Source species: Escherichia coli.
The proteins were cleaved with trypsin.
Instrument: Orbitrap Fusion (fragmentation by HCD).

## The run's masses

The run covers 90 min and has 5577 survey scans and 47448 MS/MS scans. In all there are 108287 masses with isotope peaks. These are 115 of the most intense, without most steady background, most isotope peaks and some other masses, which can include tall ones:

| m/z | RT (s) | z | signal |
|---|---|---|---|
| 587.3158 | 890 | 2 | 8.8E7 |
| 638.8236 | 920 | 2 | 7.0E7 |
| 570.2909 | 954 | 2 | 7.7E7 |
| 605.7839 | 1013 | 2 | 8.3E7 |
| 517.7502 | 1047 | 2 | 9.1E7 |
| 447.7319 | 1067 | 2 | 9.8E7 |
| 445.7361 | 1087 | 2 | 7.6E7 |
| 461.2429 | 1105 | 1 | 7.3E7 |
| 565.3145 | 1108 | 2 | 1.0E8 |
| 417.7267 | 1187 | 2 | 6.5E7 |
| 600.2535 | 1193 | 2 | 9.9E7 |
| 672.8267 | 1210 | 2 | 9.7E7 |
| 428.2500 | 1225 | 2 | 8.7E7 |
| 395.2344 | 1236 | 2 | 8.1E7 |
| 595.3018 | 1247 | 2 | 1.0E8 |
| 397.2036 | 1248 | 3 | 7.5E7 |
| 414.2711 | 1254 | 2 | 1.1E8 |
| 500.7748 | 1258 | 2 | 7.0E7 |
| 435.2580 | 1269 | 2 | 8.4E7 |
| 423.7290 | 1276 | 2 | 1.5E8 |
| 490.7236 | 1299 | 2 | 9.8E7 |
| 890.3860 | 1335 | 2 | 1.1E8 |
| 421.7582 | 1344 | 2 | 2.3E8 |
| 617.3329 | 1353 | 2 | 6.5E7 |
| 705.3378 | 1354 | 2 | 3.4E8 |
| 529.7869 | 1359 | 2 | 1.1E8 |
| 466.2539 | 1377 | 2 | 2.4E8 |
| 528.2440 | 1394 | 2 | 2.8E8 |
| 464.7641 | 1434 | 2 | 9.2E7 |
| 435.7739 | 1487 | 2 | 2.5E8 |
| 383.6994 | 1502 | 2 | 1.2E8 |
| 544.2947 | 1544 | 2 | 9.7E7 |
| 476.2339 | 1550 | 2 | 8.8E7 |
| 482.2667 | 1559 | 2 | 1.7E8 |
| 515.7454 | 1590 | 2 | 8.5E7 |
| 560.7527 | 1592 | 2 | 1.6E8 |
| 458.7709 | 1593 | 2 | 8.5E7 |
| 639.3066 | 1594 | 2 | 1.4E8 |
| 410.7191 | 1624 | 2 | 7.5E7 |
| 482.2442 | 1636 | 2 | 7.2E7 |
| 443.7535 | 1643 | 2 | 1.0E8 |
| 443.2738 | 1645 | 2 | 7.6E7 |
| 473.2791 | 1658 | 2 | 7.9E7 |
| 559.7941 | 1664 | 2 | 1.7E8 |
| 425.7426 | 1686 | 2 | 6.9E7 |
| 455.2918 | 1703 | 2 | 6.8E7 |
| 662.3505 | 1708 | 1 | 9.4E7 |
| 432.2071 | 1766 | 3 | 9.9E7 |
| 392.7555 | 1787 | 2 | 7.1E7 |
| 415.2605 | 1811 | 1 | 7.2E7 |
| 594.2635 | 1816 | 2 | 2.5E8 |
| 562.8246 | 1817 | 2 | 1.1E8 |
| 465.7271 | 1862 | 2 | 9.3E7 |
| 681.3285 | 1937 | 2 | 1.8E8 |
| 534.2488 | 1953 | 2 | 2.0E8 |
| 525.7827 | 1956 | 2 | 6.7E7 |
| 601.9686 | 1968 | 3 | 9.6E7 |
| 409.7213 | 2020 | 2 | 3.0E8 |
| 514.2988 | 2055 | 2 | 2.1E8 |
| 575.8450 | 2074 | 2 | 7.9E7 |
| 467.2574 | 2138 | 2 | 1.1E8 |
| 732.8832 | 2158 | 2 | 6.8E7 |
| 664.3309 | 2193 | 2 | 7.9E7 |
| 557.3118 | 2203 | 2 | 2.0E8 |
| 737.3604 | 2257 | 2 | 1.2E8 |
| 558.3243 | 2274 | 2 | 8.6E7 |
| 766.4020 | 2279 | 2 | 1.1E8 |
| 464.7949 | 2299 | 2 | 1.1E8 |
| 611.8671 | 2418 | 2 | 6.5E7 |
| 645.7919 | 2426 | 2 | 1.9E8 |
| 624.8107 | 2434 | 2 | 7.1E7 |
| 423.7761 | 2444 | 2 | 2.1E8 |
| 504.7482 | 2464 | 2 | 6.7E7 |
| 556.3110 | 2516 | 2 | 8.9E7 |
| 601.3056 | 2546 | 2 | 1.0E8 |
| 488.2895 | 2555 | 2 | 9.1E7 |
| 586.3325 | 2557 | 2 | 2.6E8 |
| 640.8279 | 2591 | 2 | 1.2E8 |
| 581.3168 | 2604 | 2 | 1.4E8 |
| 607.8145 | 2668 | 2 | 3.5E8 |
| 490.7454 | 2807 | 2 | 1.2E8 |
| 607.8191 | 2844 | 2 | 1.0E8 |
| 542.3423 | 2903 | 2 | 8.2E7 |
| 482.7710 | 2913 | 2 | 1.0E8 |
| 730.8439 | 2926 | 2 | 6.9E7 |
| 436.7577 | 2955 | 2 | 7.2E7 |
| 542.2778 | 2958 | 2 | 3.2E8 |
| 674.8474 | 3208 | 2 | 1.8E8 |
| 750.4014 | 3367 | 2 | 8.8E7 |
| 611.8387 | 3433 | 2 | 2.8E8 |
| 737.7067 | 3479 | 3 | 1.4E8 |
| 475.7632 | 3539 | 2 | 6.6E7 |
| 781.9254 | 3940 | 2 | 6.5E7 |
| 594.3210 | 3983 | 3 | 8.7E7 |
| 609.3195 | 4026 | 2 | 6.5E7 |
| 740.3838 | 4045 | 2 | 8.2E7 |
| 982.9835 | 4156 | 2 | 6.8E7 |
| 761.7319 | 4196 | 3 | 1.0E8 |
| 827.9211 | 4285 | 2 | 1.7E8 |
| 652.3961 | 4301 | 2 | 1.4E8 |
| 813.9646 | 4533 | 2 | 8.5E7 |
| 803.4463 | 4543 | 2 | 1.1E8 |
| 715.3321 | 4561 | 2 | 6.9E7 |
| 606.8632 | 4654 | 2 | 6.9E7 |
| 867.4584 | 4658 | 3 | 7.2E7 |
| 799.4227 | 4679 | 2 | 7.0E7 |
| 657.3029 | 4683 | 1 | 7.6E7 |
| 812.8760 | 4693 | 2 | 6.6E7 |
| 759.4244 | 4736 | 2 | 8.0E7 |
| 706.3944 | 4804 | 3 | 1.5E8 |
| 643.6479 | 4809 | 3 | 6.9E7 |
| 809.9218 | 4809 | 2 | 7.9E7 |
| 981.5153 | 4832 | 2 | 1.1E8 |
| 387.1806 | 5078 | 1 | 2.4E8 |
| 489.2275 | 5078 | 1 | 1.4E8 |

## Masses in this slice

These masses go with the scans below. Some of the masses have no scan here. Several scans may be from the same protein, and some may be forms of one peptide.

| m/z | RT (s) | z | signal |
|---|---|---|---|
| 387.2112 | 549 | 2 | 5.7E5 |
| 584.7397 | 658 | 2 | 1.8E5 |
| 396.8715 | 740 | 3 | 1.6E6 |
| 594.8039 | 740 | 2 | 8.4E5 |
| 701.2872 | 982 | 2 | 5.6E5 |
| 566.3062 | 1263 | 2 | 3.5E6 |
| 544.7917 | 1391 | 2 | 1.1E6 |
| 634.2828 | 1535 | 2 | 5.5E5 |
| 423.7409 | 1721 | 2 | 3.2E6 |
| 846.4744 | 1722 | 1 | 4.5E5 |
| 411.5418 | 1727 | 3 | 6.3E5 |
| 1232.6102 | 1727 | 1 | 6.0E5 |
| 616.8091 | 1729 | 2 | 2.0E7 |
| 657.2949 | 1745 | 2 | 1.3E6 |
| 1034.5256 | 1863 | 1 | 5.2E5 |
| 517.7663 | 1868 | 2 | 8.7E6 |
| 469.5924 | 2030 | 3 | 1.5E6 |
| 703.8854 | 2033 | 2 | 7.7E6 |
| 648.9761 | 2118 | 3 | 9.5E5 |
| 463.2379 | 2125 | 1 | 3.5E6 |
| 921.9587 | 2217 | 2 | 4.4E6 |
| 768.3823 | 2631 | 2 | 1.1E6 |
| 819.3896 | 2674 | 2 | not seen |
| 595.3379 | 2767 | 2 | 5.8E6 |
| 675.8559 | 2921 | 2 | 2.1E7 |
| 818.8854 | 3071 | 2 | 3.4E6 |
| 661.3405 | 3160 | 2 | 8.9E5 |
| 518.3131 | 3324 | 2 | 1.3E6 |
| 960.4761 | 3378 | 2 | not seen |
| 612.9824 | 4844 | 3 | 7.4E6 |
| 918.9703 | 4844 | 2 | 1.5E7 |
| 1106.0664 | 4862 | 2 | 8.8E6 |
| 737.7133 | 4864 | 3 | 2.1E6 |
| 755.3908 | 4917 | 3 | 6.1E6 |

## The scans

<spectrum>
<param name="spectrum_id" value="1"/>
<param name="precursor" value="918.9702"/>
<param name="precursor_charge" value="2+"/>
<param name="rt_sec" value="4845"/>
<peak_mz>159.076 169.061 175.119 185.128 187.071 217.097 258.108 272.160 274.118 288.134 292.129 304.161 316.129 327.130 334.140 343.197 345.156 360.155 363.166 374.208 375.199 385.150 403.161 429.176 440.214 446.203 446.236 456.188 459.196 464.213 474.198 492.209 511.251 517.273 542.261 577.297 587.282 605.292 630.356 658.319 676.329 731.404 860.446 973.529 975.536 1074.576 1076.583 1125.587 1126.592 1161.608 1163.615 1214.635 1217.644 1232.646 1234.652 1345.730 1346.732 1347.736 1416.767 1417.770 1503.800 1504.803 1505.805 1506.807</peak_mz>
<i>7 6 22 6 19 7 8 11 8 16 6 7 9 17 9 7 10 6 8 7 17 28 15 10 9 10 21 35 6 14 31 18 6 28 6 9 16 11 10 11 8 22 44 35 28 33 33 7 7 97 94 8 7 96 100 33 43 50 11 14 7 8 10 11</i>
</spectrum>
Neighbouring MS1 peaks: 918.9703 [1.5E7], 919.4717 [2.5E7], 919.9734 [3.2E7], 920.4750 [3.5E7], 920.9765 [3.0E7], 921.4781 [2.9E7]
Top hit: EGFSALASTIETLAAAER, firm, 99%
Protein: Histidinol dehydrogenase (hisD, P06988)
Fragment assignments:
175.119	y(1)
304.161	y(2)
375.199	y(3)
446.236	y(4)
517.273	y(5)
630.356	y(6)
731.404	y(7)
860.446	y(8)
973.529	y(9)
1074.576	y(10)
1161.608	y(11)
1232.646	y(12)
1345.730	y(13)
1416.767	y(14)
1503.800	y(15)
187.071	b(2)
334.140	b(3)
492.209	b(5)
605.292	b(6)
676.329	b(7)
1214.635	y(12)-H2O
169.061	b(2)-H2O
316.129	b(3)-H2O
403.161	b(4)-H2O
474.198	b(5)-H2O
587.282	b(6)-H2O
658.319	b(7)-H2O
159.076	a(2)
464.213	a(5)
577.297	a(6)
185.128	int AL
272.160	int SAL
274.118	int GFS-H2O
292.129	int GFS
343.197	int SALA
363.166	int GFSA
1346.732	y(13) 13C
1347.736	y(13) 13C2
1417.770	y(14) 13C
1504.803	y(15) 13C
1505.805	y(15) 13C2
1506.807	y(15) 13C3

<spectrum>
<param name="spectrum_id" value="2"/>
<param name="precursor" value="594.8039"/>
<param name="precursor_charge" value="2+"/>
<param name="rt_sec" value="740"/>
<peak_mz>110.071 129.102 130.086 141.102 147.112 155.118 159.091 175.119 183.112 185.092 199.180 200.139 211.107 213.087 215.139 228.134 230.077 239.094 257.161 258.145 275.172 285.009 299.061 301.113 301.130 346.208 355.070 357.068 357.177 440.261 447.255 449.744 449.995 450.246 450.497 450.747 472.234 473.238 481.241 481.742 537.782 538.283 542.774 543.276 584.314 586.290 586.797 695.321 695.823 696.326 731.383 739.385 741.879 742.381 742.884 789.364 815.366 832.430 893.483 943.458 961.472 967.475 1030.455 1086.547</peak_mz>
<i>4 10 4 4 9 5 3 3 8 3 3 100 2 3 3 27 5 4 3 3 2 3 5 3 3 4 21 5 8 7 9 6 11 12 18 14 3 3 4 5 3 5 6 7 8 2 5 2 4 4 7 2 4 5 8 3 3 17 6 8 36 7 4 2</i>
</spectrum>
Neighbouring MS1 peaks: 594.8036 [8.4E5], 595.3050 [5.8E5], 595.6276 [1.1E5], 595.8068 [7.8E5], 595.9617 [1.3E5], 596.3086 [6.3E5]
Top hit: NIETFHTAQK, firm, 99%
Protein: Histidinol dehydrogenase (hisD, P06988)
Fragment assignments:
147.112	y(1)
275.172	y(2)
346.208	y(3)
447.255	y(4)
584.314	y(5)
731.383	y(6)
832.430	y(7)
961.472	y(8)
481.241	y(8)(2+)
537.782	y(9)(2+)
228.134	b(2)
357.177	b(3)
129.102	y(1)-H2O
130.086	y(1)-NH3
257.161	y(2)-H2O
258.145	y(2)-NH3
943.458	y(8)-H2O
472.234	y(8)-H2O(2+)
211.107	b(2)-NH3
200.139	a(2)
586.290	parent-NH3(2+)
110.071	immonium H
481.742	y(8)(2+) 13C

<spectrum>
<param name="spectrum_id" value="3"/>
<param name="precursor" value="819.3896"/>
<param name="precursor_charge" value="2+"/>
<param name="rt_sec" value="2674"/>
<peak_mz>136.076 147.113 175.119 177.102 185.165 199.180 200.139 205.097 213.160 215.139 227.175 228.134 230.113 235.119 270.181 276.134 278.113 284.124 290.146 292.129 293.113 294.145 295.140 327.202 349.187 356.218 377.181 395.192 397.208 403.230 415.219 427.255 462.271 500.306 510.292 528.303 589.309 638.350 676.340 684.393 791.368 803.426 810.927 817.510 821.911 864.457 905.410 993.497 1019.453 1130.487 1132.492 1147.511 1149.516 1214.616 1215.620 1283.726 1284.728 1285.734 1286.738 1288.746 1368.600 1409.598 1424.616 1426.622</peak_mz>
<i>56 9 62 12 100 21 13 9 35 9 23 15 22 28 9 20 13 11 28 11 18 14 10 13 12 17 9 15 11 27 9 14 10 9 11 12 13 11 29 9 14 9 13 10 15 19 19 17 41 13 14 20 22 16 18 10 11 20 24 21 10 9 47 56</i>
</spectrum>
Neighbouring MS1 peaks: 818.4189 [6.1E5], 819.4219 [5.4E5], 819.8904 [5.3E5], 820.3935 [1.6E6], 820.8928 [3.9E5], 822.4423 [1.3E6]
Top hit: IVGGYQNNDSWLDR picked at isotope +1, firm, 99%
Protein: Hydroxamate siderophore receptor FhuE (fhuE, P16869)
Fragment assignments:
175.119	y(1)
290.146	y(2)
403.230	y(3)
589.309	y(4)
676.340	y(5)
791.368	y(6)
905.410	y(7)
1019.453	y(8)
1147.511	y(9)
1424.616	y(12)
213.160	b(2)
270.181	b(3)
327.202	b(4)
1130.487	y(9)-NH3
185.165	a(2)
278.113	int GGY
292.129	int YQ
377.181	int VGGY
136.076	immonium Y

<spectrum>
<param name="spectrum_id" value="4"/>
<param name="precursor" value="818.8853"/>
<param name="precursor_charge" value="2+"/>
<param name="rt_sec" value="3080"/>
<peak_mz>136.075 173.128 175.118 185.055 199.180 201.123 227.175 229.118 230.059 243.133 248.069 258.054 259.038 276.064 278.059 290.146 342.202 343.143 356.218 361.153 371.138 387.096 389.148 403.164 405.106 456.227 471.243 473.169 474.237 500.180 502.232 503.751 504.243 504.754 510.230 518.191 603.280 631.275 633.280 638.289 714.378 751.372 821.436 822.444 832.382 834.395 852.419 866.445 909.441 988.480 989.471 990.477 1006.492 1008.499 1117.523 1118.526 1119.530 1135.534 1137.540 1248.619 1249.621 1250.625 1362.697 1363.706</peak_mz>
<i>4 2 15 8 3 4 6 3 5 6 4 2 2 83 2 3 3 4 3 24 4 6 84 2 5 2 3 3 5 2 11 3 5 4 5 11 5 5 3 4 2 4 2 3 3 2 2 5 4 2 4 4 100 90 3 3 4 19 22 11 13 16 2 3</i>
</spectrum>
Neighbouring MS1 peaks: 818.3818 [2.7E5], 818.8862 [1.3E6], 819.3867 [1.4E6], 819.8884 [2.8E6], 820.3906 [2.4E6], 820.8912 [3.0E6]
Top hit: C[Carbamidomethyl]DILEPGTLQGYDR, firm, 99%
Protein: Glutamine synthetase (glnA, P0A9C7)
Fragment assignments:
175.118	y(1)
290.146	y(2)
510.230	y(4)
638.289	y(5)
751.372	y(6)
852.419	y(7)
909.441	y(8)
1006.492	y(9)
503.751	y(9)(2+)
1135.534	y(10)
1248.619	y(11)
276.064	b(2)
389.148	b(3)
502.232	b(4)
631.275	b(5)
988.480	y(9)-H2O
989.471	y(9)-NH3
1117.523	y(10)-H2O
258.054	b(2)-H2O
371.138	b(3)-H2O
248.069	a(2)
361.153	a(3)
474.237	a(4)
603.280	a(5)
199.180	int IL-CO
201.123	int DI-CO
227.175	int IL
229.118	int DI
243.133	int LE
342.202	int DIL
356.218	int ILE
471.243	int DILE
136.075	immonium Y
990.477	y(9)-NH3 13C
1118.526	y(10)-H2O 13C
1119.530	y(10)-H2O 13C2
1249.621	y(11) 13C
1250.625	y(11) 13C2

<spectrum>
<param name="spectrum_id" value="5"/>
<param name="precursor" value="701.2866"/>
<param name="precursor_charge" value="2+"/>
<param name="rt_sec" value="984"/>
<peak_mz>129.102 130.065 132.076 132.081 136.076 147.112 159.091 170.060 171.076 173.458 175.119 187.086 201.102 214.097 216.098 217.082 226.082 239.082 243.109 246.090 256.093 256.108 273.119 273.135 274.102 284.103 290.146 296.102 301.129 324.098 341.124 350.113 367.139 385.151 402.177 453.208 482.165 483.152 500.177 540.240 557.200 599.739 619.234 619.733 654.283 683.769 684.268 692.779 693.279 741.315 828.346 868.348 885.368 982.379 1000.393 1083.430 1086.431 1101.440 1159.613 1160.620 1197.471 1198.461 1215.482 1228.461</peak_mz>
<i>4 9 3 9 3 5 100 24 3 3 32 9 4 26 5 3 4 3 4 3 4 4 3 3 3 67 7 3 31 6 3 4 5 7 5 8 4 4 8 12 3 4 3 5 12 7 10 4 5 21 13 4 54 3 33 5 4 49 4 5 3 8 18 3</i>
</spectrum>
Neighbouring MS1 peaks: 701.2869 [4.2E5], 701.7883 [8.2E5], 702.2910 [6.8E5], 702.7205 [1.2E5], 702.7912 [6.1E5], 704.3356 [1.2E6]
Top hit: WNTDGSSNSYDR, firm, 99%
Protein: Hydroxamate siderophore receptor FhuE (fhuE, P16869)
Fragment assignments:
175.119	y(1)
290.146	y(2)
453.208	y(3)
540.240	y(4)
654.283	y(5)
741.315	y(6)
828.346	y(7)
885.368	y(8)
1000.393	y(9)
1101.440	y(10)
1215.482	y(11)
301.129	b(2)
402.177	b(3)
273.119	y(2)-NH3
868.348	y(8)-NH3
982.379	y(9)-H2O
1083.430	y(10)-H2O
1197.471	y(11)-H2O
1198.461	y(11)-NH3
599.739	y(11)-NH3(2+)
284.103	b(2)-NH3
385.151	b(3)-NH3
500.177	b(4)-NH3
557.200	b(5)-NH3
273.135	a(2)
692.779	parent-NH3(2+)
216.098	int NT
217.082	int TD
256.093	int TDG-H2O
274.102	int TDG
136.076	immonium Y
159.091	immonium W
693.279	parent-NH3(2+) 13C

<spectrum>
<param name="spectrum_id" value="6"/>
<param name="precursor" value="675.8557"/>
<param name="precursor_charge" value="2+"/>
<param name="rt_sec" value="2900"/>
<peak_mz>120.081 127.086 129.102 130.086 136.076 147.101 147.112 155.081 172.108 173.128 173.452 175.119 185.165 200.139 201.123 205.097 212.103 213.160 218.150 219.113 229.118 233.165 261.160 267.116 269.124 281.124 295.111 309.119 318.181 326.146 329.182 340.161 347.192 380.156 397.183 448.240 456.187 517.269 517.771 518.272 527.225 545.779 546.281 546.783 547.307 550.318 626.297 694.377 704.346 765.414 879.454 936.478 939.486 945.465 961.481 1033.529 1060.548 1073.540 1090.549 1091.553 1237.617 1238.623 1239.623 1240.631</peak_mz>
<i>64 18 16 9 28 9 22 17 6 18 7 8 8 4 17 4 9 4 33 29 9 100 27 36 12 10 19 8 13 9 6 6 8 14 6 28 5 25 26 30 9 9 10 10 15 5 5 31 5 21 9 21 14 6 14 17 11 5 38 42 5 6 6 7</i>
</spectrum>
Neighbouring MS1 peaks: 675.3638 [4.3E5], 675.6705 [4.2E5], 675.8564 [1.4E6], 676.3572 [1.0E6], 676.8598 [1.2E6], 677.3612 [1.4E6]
Top hit: IFGPGNAFVTEAK, firm, 99%
Protein: Histidinol dehydrogenase (hisD, P06988)
Fragment assignments:
147.112	y(1)
218.150	y(2)
347.192	y(3)
448.240	y(4)
547.307	y(5)
694.377	y(6)
765.414	y(7)
879.454	y(8)
936.478	y(9)
1033.529	y(10)
517.269	y(10)(2+)
1090.549	y(11)
545.779	y(11)(2+)
1237.617	y(12)
261.160	b(2)
318.181	b(3)
129.102	y(1)-H2O
130.086	y(1)-NH3
200.139	y(2)-H2O
201.123	y(2)-NH3
329.182	y(3)-H2O
233.165	a(2)
127.086	int GP-CO
155.081	int GP
205.097	int FG
212.103	int GPG
219.113	int AF
269.124	int PGN
326.146	int GPGN
340.161	int PGNA
120.081	immonium F
517.771	y(10)(2+) 13C
518.272	y(10)(2+) 13C2
546.281	y(11)(2+) 13C
546.783	y(11)(2+) 13C2
1091.553	y(11) 13C
1238.623	y(12) 13C
1239.623	y(12) 13C2
1240.631	y(12) 13C3

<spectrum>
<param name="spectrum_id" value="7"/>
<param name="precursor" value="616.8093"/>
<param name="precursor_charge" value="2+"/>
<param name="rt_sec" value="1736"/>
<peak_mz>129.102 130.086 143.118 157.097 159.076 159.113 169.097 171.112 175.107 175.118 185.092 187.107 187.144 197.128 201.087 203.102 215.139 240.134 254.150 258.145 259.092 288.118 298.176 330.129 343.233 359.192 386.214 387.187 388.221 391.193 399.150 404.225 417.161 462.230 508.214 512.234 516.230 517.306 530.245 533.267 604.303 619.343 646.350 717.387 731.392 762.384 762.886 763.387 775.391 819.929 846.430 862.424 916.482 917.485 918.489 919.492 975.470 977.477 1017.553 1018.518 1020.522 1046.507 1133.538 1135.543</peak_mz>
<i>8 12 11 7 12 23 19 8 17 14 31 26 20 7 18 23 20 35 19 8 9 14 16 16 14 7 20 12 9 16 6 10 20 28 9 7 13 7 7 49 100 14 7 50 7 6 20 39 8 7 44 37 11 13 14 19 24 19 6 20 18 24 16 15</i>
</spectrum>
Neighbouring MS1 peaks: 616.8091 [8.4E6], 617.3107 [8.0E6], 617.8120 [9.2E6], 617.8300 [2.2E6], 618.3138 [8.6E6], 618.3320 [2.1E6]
Top hit: VSAEEIAAASER, firm, 99%
Protein: Histidinol dehydrogenase (hisD, P06988)
Fragment assignments:
175.118	y(1)
391.193	y(3)
462.230	y(4)
533.267	y(5)
604.303	y(6)
717.387	y(7)
846.430	y(8)
975.470	y(9)
1046.507	y(10)
1133.538	y(11)
187.107	b(2)
258.145	b(3)
387.187	b(4)
516.230	b(5)
169.097	b(2)-H2O
240.134	b(3)-H2O
159.113	a(2)
359.192	a(4)
159.076	int SA
201.087	int AE
259.092	int EE
288.118	int SAE
330.129	int AEE
417.161	int SAEE

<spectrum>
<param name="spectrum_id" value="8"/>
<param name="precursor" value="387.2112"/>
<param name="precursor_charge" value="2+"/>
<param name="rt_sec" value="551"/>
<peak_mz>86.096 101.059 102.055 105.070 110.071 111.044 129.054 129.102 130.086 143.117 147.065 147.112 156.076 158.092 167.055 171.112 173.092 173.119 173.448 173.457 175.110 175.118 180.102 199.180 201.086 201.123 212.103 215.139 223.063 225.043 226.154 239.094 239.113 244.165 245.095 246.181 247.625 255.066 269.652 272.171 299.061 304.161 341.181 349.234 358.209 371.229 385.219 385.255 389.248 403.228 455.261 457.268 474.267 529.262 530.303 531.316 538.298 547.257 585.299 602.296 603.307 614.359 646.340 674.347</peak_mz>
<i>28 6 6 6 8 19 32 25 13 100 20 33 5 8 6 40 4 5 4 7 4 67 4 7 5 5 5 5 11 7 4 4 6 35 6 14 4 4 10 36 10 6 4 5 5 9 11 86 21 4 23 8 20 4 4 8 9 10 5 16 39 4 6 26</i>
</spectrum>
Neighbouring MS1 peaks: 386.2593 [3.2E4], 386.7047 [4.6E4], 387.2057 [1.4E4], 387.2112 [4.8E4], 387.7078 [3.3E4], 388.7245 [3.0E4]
Top hit: VAEAVER, firm, 99%
Protein: Histidinol dehydrogenase (hisD, P06988)
Fragment assignments:
175.118	y(1)
304.161	y(2)
403.228	y(3)
474.267	y(4)
603.307	y(5)
674.347	y(6)
171.112	b(2)
158.092	y(1)-NH3
385.219	y(3)-H2O
585.299	y(5)-H2O
143.117	a(2)
102.055	immonium E

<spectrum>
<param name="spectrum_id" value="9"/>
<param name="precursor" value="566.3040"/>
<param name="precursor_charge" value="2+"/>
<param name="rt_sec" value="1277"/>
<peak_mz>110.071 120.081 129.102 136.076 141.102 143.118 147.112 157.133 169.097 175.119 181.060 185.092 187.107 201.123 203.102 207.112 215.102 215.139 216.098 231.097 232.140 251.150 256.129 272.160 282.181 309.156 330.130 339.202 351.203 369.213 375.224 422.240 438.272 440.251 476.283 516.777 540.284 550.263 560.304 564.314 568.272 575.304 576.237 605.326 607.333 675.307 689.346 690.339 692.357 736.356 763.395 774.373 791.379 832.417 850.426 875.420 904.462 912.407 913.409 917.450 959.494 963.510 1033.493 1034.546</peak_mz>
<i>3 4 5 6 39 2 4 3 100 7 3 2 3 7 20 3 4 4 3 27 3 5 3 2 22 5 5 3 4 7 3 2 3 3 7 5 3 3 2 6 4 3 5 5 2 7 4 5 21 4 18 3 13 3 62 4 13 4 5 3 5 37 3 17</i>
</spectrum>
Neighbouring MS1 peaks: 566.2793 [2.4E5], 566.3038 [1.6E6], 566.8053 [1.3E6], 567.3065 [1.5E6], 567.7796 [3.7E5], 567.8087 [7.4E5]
Top hit: PAISASESITR, firm, 99%
Protein: Histidinol dehydrogenase (hisD, P06988)
Fragment assignments:
175.119	y(1)
476.283	y(4)
605.326	y(5)
692.357	y(6)
763.395	y(7)
850.426	y(8)
963.510	y(9)
1034.546	y(10)
169.097	b(2)
282.181	b(3)
369.213	b(4)
440.251	b(5)
832.417	y(8)-H2O
351.203	b(4)-H2O
422.240	b(5)-H2O
141.102	a(2)
201.123	int IS
215.139	int IT
272.160	int AIS

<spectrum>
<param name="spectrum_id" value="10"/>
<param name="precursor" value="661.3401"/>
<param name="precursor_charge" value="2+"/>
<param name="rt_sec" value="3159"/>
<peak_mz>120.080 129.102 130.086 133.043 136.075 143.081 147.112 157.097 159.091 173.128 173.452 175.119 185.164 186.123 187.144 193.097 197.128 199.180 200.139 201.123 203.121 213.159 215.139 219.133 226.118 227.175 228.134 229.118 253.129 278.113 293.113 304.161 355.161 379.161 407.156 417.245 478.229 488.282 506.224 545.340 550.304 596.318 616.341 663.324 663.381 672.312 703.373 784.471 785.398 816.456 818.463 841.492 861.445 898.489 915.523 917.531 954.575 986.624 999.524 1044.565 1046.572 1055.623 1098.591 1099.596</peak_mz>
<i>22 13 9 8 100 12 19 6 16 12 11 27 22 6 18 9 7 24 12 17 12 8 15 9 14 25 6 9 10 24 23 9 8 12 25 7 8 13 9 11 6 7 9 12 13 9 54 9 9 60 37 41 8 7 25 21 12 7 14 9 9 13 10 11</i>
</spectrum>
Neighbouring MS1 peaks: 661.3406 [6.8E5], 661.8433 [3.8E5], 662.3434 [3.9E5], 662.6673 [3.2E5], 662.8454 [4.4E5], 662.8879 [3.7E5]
Top hit: GGYEVLSQALER, firm, 99%
Protein: 7-carboxy-7-deazaguanine synthase (queE, P64555)
Fragment assignments:
175.119	y(1)
304.161	y(2)
417.245	y(3)
488.282	y(4)
616.341	y(5)
703.373	y(6)
816.456	y(7)
915.523	y(8)
1044.565	y(9)
278.113	b(3)
407.156	b(4)
506.224	b(5)
379.161	a(4)
478.229	a(5)
136.075	immonium Y

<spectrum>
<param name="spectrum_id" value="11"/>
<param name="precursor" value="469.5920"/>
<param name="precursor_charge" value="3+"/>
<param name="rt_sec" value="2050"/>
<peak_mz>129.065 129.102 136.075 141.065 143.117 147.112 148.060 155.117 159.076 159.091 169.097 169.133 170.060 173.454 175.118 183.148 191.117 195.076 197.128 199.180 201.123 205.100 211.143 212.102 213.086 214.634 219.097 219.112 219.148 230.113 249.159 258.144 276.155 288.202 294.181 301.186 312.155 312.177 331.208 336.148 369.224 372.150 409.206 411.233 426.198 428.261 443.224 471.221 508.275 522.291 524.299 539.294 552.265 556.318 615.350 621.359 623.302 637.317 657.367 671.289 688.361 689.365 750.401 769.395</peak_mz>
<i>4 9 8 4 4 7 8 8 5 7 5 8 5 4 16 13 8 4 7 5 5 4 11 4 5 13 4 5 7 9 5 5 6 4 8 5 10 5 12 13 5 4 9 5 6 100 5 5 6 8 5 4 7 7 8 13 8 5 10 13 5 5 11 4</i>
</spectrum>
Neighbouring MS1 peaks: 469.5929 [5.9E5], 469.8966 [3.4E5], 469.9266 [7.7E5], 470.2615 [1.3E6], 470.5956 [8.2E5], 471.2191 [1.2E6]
Top hit: LPPVDVETQPGVR, firm, 99%
Protein: Histidinol dehydrogenase (hisD, P06988)
Fragment assignments:
175.118	y(1)
331.208	y(3)
428.261	y(4)
214.634	y(4)(2+)
556.318	y(5)
657.367	y(6)
211.143	b(2)
522.291	b(5)
621.359	b(6)
750.401	b(7)
411.233	y(4)-NH3
539.294	y(5)-NH3
183.148	a(2)
169.133	int PV-CO
197.128	int PV
212.102	int TQ-H2O
230.113	int TQ
294.181	int PPV
312.155	int PVD
409.206	int PPVD
508.275	int PPVDV
637.317	int PPVDVE

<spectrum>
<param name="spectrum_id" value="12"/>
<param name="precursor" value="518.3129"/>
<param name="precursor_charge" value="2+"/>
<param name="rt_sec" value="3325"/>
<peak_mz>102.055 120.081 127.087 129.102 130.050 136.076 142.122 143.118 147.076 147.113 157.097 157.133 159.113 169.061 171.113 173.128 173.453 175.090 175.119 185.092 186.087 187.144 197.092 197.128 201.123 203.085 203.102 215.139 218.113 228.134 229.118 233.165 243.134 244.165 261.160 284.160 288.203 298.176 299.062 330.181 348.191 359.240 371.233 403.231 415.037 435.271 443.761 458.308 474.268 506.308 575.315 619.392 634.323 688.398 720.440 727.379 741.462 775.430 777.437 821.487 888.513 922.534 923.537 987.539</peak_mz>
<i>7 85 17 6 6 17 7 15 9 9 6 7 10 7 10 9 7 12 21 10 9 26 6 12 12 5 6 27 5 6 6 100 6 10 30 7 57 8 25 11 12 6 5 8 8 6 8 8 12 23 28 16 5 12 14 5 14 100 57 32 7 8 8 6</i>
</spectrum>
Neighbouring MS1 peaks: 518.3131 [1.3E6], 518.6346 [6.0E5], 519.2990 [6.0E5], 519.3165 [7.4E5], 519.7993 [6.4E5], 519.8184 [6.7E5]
Top hit: LTTTLAIFR, firm, 99%
Protein: Hydroxamate siderophore receptor FhuE (fhuE, P16869)
Fragment assignments:
175.119	y(1)
435.271	y(3)
506.308	y(4)
619.392	y(5)
720.440	y(6)
821.487	y(7)
922.534	y(8)
215.139	b(2)
197.128	b(2)-H2O
298.176	b(3)-H2O
187.144	a(2)
120.081	immonium F
923.537	y(8) 13C
Probably co-isolated: FLSLTADLR, charge 2, m/z 518.29; its peaks: b(2) 261.160, y(2) 288.203, b(3) 348.191, y(3) 403.231, y(4) 474.268, y(5) 575.315, y(6) 688.398, y(7) 775.430, y(8) 888.513

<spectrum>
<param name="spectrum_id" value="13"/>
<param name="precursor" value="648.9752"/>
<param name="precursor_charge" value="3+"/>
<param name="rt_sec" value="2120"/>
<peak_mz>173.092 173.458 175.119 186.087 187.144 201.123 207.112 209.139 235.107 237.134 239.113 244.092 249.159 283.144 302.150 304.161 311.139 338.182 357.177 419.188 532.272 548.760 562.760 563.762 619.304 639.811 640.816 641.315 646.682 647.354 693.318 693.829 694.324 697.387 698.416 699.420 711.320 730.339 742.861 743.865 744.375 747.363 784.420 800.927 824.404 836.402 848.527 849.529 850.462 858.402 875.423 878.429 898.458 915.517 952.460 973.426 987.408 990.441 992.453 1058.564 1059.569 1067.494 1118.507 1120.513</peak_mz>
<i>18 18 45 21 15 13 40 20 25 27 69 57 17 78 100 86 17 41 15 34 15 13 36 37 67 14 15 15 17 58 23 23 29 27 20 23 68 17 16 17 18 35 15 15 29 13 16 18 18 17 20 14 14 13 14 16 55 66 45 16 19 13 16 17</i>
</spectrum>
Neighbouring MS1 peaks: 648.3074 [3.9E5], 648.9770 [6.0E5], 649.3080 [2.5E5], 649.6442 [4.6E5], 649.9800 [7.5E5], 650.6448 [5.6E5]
Top hit: unassigned

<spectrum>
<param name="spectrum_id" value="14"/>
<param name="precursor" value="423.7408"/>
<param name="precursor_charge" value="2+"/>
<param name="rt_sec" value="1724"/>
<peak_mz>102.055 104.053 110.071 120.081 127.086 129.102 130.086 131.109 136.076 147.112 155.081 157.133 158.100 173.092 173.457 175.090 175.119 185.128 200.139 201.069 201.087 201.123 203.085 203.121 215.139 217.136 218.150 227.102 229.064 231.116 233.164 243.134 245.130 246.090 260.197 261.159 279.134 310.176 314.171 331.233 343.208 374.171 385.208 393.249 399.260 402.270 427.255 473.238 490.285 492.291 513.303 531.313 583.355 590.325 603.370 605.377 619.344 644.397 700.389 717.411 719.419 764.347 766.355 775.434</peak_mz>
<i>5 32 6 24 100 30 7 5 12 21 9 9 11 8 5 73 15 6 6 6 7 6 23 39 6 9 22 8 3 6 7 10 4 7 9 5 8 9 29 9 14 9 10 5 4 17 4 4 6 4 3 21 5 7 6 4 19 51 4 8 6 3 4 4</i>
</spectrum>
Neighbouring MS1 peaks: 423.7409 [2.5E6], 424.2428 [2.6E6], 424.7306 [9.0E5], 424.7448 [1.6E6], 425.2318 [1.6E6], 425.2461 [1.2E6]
Top hit: AMLVDVAK, firm, 98%
Protein: 4-alpha-glucanotransferase (malQ, P15977)
Fragment assignments:
147.112	y(1)
218.150	y(2)
531.313	y(5)
644.397	y(6)
775.434	y(7)
203.085	b(2)
129.102	y(1)-H2O
130.086	y(1)-NH3
200.139	y(2)-H2O
201.123	y(2)-NH3
513.303	y(5)-H2O
175.090	a(2)
314.171	int VDV
385.208	int VDVA
427.255	int LVDV
104.053	immonium M

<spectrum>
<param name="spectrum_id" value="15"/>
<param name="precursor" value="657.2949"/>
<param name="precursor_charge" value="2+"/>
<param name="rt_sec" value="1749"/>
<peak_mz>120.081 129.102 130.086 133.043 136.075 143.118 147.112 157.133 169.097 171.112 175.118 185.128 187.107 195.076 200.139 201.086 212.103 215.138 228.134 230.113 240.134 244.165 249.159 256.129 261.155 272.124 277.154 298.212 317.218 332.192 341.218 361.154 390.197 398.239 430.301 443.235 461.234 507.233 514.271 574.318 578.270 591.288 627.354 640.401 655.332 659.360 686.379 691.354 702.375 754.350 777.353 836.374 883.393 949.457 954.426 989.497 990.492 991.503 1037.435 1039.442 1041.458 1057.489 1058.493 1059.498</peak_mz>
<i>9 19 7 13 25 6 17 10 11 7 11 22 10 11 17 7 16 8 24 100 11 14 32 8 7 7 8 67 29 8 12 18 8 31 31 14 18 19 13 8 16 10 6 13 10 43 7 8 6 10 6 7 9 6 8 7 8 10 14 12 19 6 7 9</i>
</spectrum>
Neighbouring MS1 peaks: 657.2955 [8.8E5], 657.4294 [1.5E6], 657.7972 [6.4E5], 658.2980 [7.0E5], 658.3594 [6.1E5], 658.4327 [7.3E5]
Top hit: GDVSAEYGSWNK picked at isotope +1, good, 90%
Protein: Hydroxamate siderophore receptor FhuE (fhuE, P16869)
Fragment assignments:
147.112	y(1)
261.155	y(2)
591.288	y(5)
754.350	y(6)
883.393	y(7)
954.426	y(8)
1041.458	y(9)
272.124	b(3)
129.102	y(1)-H2O
130.086	y(1)-NH3
136.075	immonium Y

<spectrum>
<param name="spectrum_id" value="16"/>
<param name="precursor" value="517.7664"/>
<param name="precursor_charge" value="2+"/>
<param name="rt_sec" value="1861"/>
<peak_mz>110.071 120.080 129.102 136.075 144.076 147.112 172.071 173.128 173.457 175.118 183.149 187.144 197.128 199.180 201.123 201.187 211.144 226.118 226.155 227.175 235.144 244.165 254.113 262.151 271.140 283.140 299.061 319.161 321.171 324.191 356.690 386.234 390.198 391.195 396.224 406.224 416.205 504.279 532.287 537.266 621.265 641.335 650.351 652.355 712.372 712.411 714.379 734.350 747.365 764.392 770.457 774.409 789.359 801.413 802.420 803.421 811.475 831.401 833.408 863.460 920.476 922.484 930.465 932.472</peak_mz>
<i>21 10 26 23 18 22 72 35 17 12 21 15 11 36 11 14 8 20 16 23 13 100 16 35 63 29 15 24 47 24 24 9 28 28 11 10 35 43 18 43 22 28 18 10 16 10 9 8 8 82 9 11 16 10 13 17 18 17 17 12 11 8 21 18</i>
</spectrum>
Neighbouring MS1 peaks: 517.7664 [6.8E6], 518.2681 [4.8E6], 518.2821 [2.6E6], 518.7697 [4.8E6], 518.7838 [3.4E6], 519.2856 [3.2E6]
Top hit: NGVNLFAGDK, firm, 99%
Protein: Glutamine synthetase (glnA, P0A9C7)
Fragment assignments:
147.112	y(1)
319.161	y(3)
390.198	y(4)
537.266	y(5)
650.351	y(6)
764.392	y(7)
863.460	y(8)
920.476	y(9)
172.071	b(2)
271.140	b(3)
129.102	y(1)-H2O
747.365	y(7)-NH3
254.113	b(3)-NH3
144.076	a(2)
120.080	immonium F

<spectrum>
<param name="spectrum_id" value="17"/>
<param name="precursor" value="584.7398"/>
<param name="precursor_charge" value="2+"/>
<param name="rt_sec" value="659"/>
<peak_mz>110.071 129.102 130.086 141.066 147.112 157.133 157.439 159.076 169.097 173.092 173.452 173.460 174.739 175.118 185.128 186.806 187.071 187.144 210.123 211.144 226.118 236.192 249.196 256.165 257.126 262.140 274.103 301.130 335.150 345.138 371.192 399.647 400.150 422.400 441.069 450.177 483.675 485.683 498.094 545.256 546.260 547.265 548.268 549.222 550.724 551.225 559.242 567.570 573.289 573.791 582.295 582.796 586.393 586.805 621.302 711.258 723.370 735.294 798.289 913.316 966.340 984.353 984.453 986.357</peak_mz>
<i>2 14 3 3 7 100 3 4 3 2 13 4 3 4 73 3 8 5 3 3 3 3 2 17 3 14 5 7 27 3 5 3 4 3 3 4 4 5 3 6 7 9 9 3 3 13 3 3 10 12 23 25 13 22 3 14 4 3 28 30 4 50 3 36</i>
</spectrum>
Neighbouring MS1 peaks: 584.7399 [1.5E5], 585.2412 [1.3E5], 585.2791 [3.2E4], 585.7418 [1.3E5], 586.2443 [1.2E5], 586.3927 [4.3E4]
Top hit: ALADSC[Carbamidomethyl]TDC[Carbamidomethyl]R, firm, 99%
Protein: Glucokinase (glk, P0A6V9)
Fragment assignments:
175.118	y(1)
335.150	y(2)
450.177	y(3)
551.225	y(4)
711.258	y(5)
798.289	y(6)
399.647	y(6)(2+)
913.316	y(7)
984.353	y(8)
549.222	y(9)(2+)
185.128	b(2)
256.165	b(3)
371.192	b(4)
966.340	y(8)-H2O
483.675	y(8)-H2O(2+)
157.133	a(2)
159.076	int AD-CO
187.071	int AD
274.103	int ADS

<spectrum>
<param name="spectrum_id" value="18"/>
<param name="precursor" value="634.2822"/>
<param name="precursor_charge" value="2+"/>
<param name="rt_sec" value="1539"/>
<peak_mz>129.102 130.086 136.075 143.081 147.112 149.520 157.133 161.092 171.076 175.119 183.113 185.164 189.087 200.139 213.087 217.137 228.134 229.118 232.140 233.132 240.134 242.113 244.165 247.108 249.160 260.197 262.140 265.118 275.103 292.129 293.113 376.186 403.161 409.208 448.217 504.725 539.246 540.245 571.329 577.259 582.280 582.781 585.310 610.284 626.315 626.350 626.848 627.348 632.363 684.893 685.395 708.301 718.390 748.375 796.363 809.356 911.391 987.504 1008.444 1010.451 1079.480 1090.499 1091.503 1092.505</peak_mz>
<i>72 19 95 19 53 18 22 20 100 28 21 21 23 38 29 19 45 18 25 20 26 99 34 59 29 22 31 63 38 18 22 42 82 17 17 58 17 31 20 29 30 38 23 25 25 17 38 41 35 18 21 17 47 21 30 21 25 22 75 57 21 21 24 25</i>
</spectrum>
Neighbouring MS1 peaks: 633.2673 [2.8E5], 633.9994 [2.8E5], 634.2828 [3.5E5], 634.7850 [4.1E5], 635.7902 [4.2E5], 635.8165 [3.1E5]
Top hit: STAPDWAYNDK, firm, 99%
Protein: Hydroxamate siderophore receptor FhuE (fhuE, P16869)
Fragment assignments:
147.112	y(1)
262.140	y(2)
376.186	y(3)
539.246	y(4)
610.284	y(5)
796.363	y(6)
911.391	y(7)
1008.444	y(8)
504.725	y(8)(2+)
1079.480	y(9)
540.245	y(9)(2+)
189.087	b(2)
129.102	y(1)-H2O
130.086	y(1)-NH3
171.076	b(2)-H2O
242.113	b(3)-H2O
161.092	a(2)
136.075	immonium Y

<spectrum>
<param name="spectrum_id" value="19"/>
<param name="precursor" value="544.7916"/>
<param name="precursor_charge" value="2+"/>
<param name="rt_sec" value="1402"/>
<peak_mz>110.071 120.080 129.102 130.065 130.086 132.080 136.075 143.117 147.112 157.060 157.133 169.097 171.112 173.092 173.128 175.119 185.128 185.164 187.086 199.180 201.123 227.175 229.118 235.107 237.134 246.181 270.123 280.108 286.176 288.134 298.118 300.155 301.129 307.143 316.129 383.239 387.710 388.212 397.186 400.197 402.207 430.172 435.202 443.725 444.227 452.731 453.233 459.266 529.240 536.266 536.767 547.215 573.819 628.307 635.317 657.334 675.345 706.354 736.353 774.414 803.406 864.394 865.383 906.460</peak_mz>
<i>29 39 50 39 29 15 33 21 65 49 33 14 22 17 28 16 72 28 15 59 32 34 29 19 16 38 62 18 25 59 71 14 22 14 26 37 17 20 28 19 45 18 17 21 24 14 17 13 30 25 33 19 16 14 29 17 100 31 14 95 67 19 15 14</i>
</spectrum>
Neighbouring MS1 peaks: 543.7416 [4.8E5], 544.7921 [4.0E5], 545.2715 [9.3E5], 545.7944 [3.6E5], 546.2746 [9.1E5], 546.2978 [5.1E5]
Top hit: LATPASIAGC[Carbamidomethyl]K, firm, 99%
Protein: Histidinol dehydrogenase (hisD, P06988)
Fragment assignments:
147.112	y(1)
307.143	y(2)
435.202	y(4)
635.317	y(6)
706.354	y(7)
803.406	y(8)
402.207	y(8)(2+)
452.731	y(9)(2+)
185.128	b(2)
286.176	b(3)
129.102	y(1)-H2O
130.086	y(1)-NH3
443.725	y(9)-H2O(2+)
157.133	a(2)
444.227	y(9)-H2O(2+) 13C

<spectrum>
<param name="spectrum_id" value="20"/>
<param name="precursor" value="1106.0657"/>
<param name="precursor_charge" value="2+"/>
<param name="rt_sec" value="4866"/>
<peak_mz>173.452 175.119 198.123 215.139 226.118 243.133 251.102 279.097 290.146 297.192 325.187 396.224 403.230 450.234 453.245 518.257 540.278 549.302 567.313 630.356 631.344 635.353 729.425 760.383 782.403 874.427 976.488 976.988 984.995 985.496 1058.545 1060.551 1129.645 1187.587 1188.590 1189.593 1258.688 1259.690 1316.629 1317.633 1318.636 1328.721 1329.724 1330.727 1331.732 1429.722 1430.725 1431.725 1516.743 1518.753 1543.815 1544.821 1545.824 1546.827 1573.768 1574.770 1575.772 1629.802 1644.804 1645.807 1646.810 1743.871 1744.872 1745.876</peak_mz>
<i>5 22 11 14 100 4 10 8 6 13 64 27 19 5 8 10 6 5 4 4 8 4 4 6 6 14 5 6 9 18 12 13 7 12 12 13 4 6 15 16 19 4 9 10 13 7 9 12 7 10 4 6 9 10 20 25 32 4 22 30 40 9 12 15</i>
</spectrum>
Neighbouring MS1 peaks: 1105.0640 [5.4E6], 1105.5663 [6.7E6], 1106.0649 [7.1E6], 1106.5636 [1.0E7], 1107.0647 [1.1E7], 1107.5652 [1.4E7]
Top hit: EIPQVAGSLEEALNELDLDR, good, 90%
Protein: Glutamine synthetase (glnA, P0A9C7)
Fragment assignments:
175.119	y(1)
290.146	y(2)
403.230	y(3)
518.257	y(4)
631.344	y(5)
760.383	y(6)
874.427	y(7)
1058.545	y(9)
1187.587	y(10)
1316.629	y(11)
1429.722	y(12)
1516.743	y(13)
1573.768	y(14)
1644.804	y(15)
1743.871	y(16)
984.995	y(18)(2+)
243.133	b(2)
567.313	b(5)
782.403	b(8)
976.488	y(18)-NH3(2+)
450.234	b(4)-H2O
549.302	b(5)-H2O
215.139	a(2)
325.187	int PQV
396.224	int PQVA
453.245	int PQVAG
540.278	int PQVAGS
976.988	y(18)-NH3(2+) 13C
985.496	y(18)(2+) 13C
1188.590	y(10) 13C
1189.593	y(10) 13C2
1317.633	y(11) 13C
1318.636	y(11) 13C2
1430.725	y(12) 13C
1431.725	y(12) 13C2
1574.770	y(14) 13C
1575.772	y(14) 13C2
1645.807	y(15) 13C
1646.810	y(15) 13C2
1744.872	y(16) 13C
1745.876	y(16) 13C2

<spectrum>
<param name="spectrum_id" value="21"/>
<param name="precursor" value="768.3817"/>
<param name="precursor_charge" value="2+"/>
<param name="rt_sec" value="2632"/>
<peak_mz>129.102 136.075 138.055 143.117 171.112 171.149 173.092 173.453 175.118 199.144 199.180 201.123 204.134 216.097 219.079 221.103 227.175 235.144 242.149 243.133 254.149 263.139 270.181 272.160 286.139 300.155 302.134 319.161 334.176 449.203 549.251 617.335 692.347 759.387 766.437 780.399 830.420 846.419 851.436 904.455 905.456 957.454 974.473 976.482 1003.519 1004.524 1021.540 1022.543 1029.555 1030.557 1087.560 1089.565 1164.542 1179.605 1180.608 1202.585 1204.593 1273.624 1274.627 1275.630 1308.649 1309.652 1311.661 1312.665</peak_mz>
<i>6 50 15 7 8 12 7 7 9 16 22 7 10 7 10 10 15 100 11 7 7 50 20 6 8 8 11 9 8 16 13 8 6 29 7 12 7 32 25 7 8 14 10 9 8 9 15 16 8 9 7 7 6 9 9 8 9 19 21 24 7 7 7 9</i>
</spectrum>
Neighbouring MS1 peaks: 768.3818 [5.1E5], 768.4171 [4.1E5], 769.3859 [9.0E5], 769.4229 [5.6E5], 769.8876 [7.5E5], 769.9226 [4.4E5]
Top hit: YVADLQSPLTEDGK, firm, 99%
Protein: Hydroxamate siderophore receptor FhuE (fhuE, P16869)
Fragment assignments:
204.134	y(2)
319.161	y(3)
549.251	y(5)
759.387	y(7)
846.419	y(8)
974.473	y(9)
1087.560	y(10)
1202.585	y(11)
1273.624	y(12)
263.139	b(2)
334.176	b(3)
449.203	b(4)
129.102	y(1)-H2O
302.134	y(3)-NH3
957.454	y(9)-NH3
235.144	a(2)
143.117	int VA-CO
171.112	int VA
216.097	int QS
242.149	int LQ
286.139	int VAD
300.155	int ADL
136.075	immonium Y
1274.627	y(12) 13C
1275.630	y(12) 13C2

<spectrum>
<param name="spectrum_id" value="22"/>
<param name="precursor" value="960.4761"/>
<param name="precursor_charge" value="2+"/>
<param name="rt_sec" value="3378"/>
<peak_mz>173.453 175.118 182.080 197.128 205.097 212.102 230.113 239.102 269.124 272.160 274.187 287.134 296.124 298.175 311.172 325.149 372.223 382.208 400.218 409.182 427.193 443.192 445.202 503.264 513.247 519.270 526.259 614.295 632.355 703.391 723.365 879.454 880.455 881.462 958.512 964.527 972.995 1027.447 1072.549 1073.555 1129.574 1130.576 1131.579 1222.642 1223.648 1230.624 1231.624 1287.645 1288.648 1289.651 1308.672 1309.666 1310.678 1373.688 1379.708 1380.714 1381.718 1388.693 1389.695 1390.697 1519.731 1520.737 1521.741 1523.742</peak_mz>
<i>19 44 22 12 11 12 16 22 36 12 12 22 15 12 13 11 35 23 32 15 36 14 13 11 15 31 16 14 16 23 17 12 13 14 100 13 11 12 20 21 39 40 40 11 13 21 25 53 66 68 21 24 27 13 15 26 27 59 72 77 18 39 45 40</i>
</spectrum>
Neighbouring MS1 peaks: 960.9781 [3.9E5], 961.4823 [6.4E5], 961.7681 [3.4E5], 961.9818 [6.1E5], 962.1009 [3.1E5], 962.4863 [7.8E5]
Top hit: GATGLMTGTGNPSAAINMVR picked at isotope +1, firm, 99%
Protein: Hydroxamate siderophore receptor FhuE (fhuE, P16869)
Fragment assignments:
175.118	y(1)
274.187	y(2)
519.270	y(4)
632.355	y(5)
703.391	y(6)
958.512	y(9)
1072.549	y(10)
1129.574	y(11)
1230.624	y(12)
1287.645	y(13)
1388.693	y(14)
1519.731	y(15)
230.113	b(3)
287.134	b(4)
400.218	b(5)
212.102	b(3)-H2O
269.124	b(4)-H2O
382.208	b(5)-H2O
513.247	b(6)-H2O
614.295	b(7)-H2O
372.223	a(5)
272.160	int TGL
1073.555	y(10) 13C
1130.576	y(11) 13C
1131.579	y(11) 13C2
1231.624	y(12) 13C
1288.648	y(13) 13C
1289.651	y(13) 13C2
1389.695	y(14) 13C
1390.697	y(14) 13C2
1520.737	y(15) 13C
1521.741	y(15) 13C2

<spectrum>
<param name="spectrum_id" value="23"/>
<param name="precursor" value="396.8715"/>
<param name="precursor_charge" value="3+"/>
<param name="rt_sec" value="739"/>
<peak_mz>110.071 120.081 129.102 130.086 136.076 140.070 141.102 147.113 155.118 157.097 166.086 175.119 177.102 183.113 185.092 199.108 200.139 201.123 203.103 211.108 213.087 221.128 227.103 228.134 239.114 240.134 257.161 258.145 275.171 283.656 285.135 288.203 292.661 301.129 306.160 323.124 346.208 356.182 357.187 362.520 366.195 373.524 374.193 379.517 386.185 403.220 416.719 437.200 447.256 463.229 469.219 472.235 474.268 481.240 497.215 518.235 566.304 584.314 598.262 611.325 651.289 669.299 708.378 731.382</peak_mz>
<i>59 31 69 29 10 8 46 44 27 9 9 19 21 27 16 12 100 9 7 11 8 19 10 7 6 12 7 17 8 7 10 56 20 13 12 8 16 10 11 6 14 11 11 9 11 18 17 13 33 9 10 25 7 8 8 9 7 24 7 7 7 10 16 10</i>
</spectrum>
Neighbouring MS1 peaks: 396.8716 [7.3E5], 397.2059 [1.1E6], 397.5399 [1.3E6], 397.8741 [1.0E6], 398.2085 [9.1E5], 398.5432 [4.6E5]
The same neutral mass as scan 2, in a different charge state and at about the same time. Recurring here: scan 2's b(2), y(1), y(2), y(3), y(4), y(5), y(6) and y(8)(2+).
Top hit: NIETFHTAQK, firm, 99%
Protein: Histidinol dehydrogenase (hisD, P06988)
Fragment assignments:
147.113	y(1)
275.171	y(2)
346.208	y(3)
447.256	y(4)
584.314	y(5)
292.661	y(5)(2+)
731.382	y(6)
366.195	y(6)(2+)
416.719	y(7)(2+)
481.240	y(8)(2+)
228.134	b(2)
129.102	y(1)-H2O
130.086	y(1)-NH3
257.161	y(2)-H2O
258.145	y(2)-NH3
566.304	y(5)-H2O
283.656	y(5)-H2O(2+)
357.187	y(6)-H2O(2+)
472.235	y(8)-H2O(2+)
211.108	b(2)-NH3
200.139	a(2)
239.114	int HT
285.135	int FH
386.185	int TFH
110.071	immonium H
120.081	immonium F

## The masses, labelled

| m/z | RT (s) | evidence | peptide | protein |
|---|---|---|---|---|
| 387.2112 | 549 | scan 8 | VAEAVER | hisD |
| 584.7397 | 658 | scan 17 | ALADSC[Carbamidomethyl]TDC[Carbamidomethyl]R | glk |
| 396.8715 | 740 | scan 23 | NIETFHTAQK | hisD |
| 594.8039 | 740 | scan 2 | NIETFHTAQK | hisD |
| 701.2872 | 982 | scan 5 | WNTDGSSNSYDR | fhuE |
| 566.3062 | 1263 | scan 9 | PAISASESITR | hisD |
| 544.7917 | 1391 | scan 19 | LATPASIAGC[Carbamidomethyl]K | hisD |
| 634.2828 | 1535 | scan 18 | STAPDWAYNDK | fhuE |
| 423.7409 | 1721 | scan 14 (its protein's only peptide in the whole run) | AMLVDVAK | malQ (rests on one peptide) |
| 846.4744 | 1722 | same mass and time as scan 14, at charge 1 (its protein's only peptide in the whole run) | AMLVDVAK | malQ (rests on one peptide) |
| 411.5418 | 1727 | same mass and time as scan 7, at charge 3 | VSAEEIAAASER | hisD |
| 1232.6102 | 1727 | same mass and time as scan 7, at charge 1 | VSAEEIAAASER | hisD |
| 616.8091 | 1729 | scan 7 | VSAEEIAAASER | hisD |
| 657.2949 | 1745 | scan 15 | GDVSAEYGSWNK picked at isotope +1 | fhuE |
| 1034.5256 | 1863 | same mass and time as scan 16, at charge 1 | NGVNLFAGDK | glnA |
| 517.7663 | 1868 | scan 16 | NGVNLFAGDK | glnA |
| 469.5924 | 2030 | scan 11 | LPPVDVETQPGVR | hisD |
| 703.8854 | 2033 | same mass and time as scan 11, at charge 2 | LPPVDVETQPGVR | hisD |
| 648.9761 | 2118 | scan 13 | unlabelled | - |
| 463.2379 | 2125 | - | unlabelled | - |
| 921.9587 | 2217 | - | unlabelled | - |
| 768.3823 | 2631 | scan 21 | YVADLQSPLTEDGK | fhuE |
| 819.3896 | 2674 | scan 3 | IVGGYQNNDSWLDR picked at isotope +1 | fhuE |
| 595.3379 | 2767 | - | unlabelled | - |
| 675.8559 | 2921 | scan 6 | IFGPGNAFVTEAK | hisD |
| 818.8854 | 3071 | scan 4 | C[Carbamidomethyl]DILEPGTLQGYDR | glnA |
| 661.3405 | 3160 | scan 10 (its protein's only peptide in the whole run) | GGYEVLSQALER | queE (rests on one peptide) |
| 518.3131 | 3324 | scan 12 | LTTTLAIFR | fhuE |
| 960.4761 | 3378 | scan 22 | GATGLMTGTGNPSAAINMVR picked at isotope +1 | fhuE |
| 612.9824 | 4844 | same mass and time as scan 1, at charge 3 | EGFSALASTIETLAAAER | hisD |
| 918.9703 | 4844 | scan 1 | EGFSALASTIETLAAAER | hisD |
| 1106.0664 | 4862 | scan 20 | EIPQVAGSLEEALNELDLDR | glnA |
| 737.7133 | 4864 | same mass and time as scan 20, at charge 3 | EIPQVAGSLEEALNELDLDR | glnA |
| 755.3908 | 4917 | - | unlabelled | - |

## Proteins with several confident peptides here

- Scans 1, 2, 6, 7, 8, 9, 11, 19 and 23: 8 peptides of Histidinol dehydrogenase (hisD, P06988). These scans cover residues 24-34, 68-79, 94-116, 145-155, 206-218, 281-287 and 398-415 of its 434 residues.
- Scans 3, 5, 12, 15, 18, 21 and 22: 7 peptides of Hydroxamate siderophore receptor FhuE (fhuE, P16869). These scans cover residues 163-182, 192-203, 206-219, 224-237, 281-292, 295-305 and 550-558 of its 729 residues.
- Scans 4, 16 and 20: 3 peptides of Glutamine synthetase (glnA, P0A9C7). These scans cover residues 90-103, 278-287 and 407-426 of its 469 residues.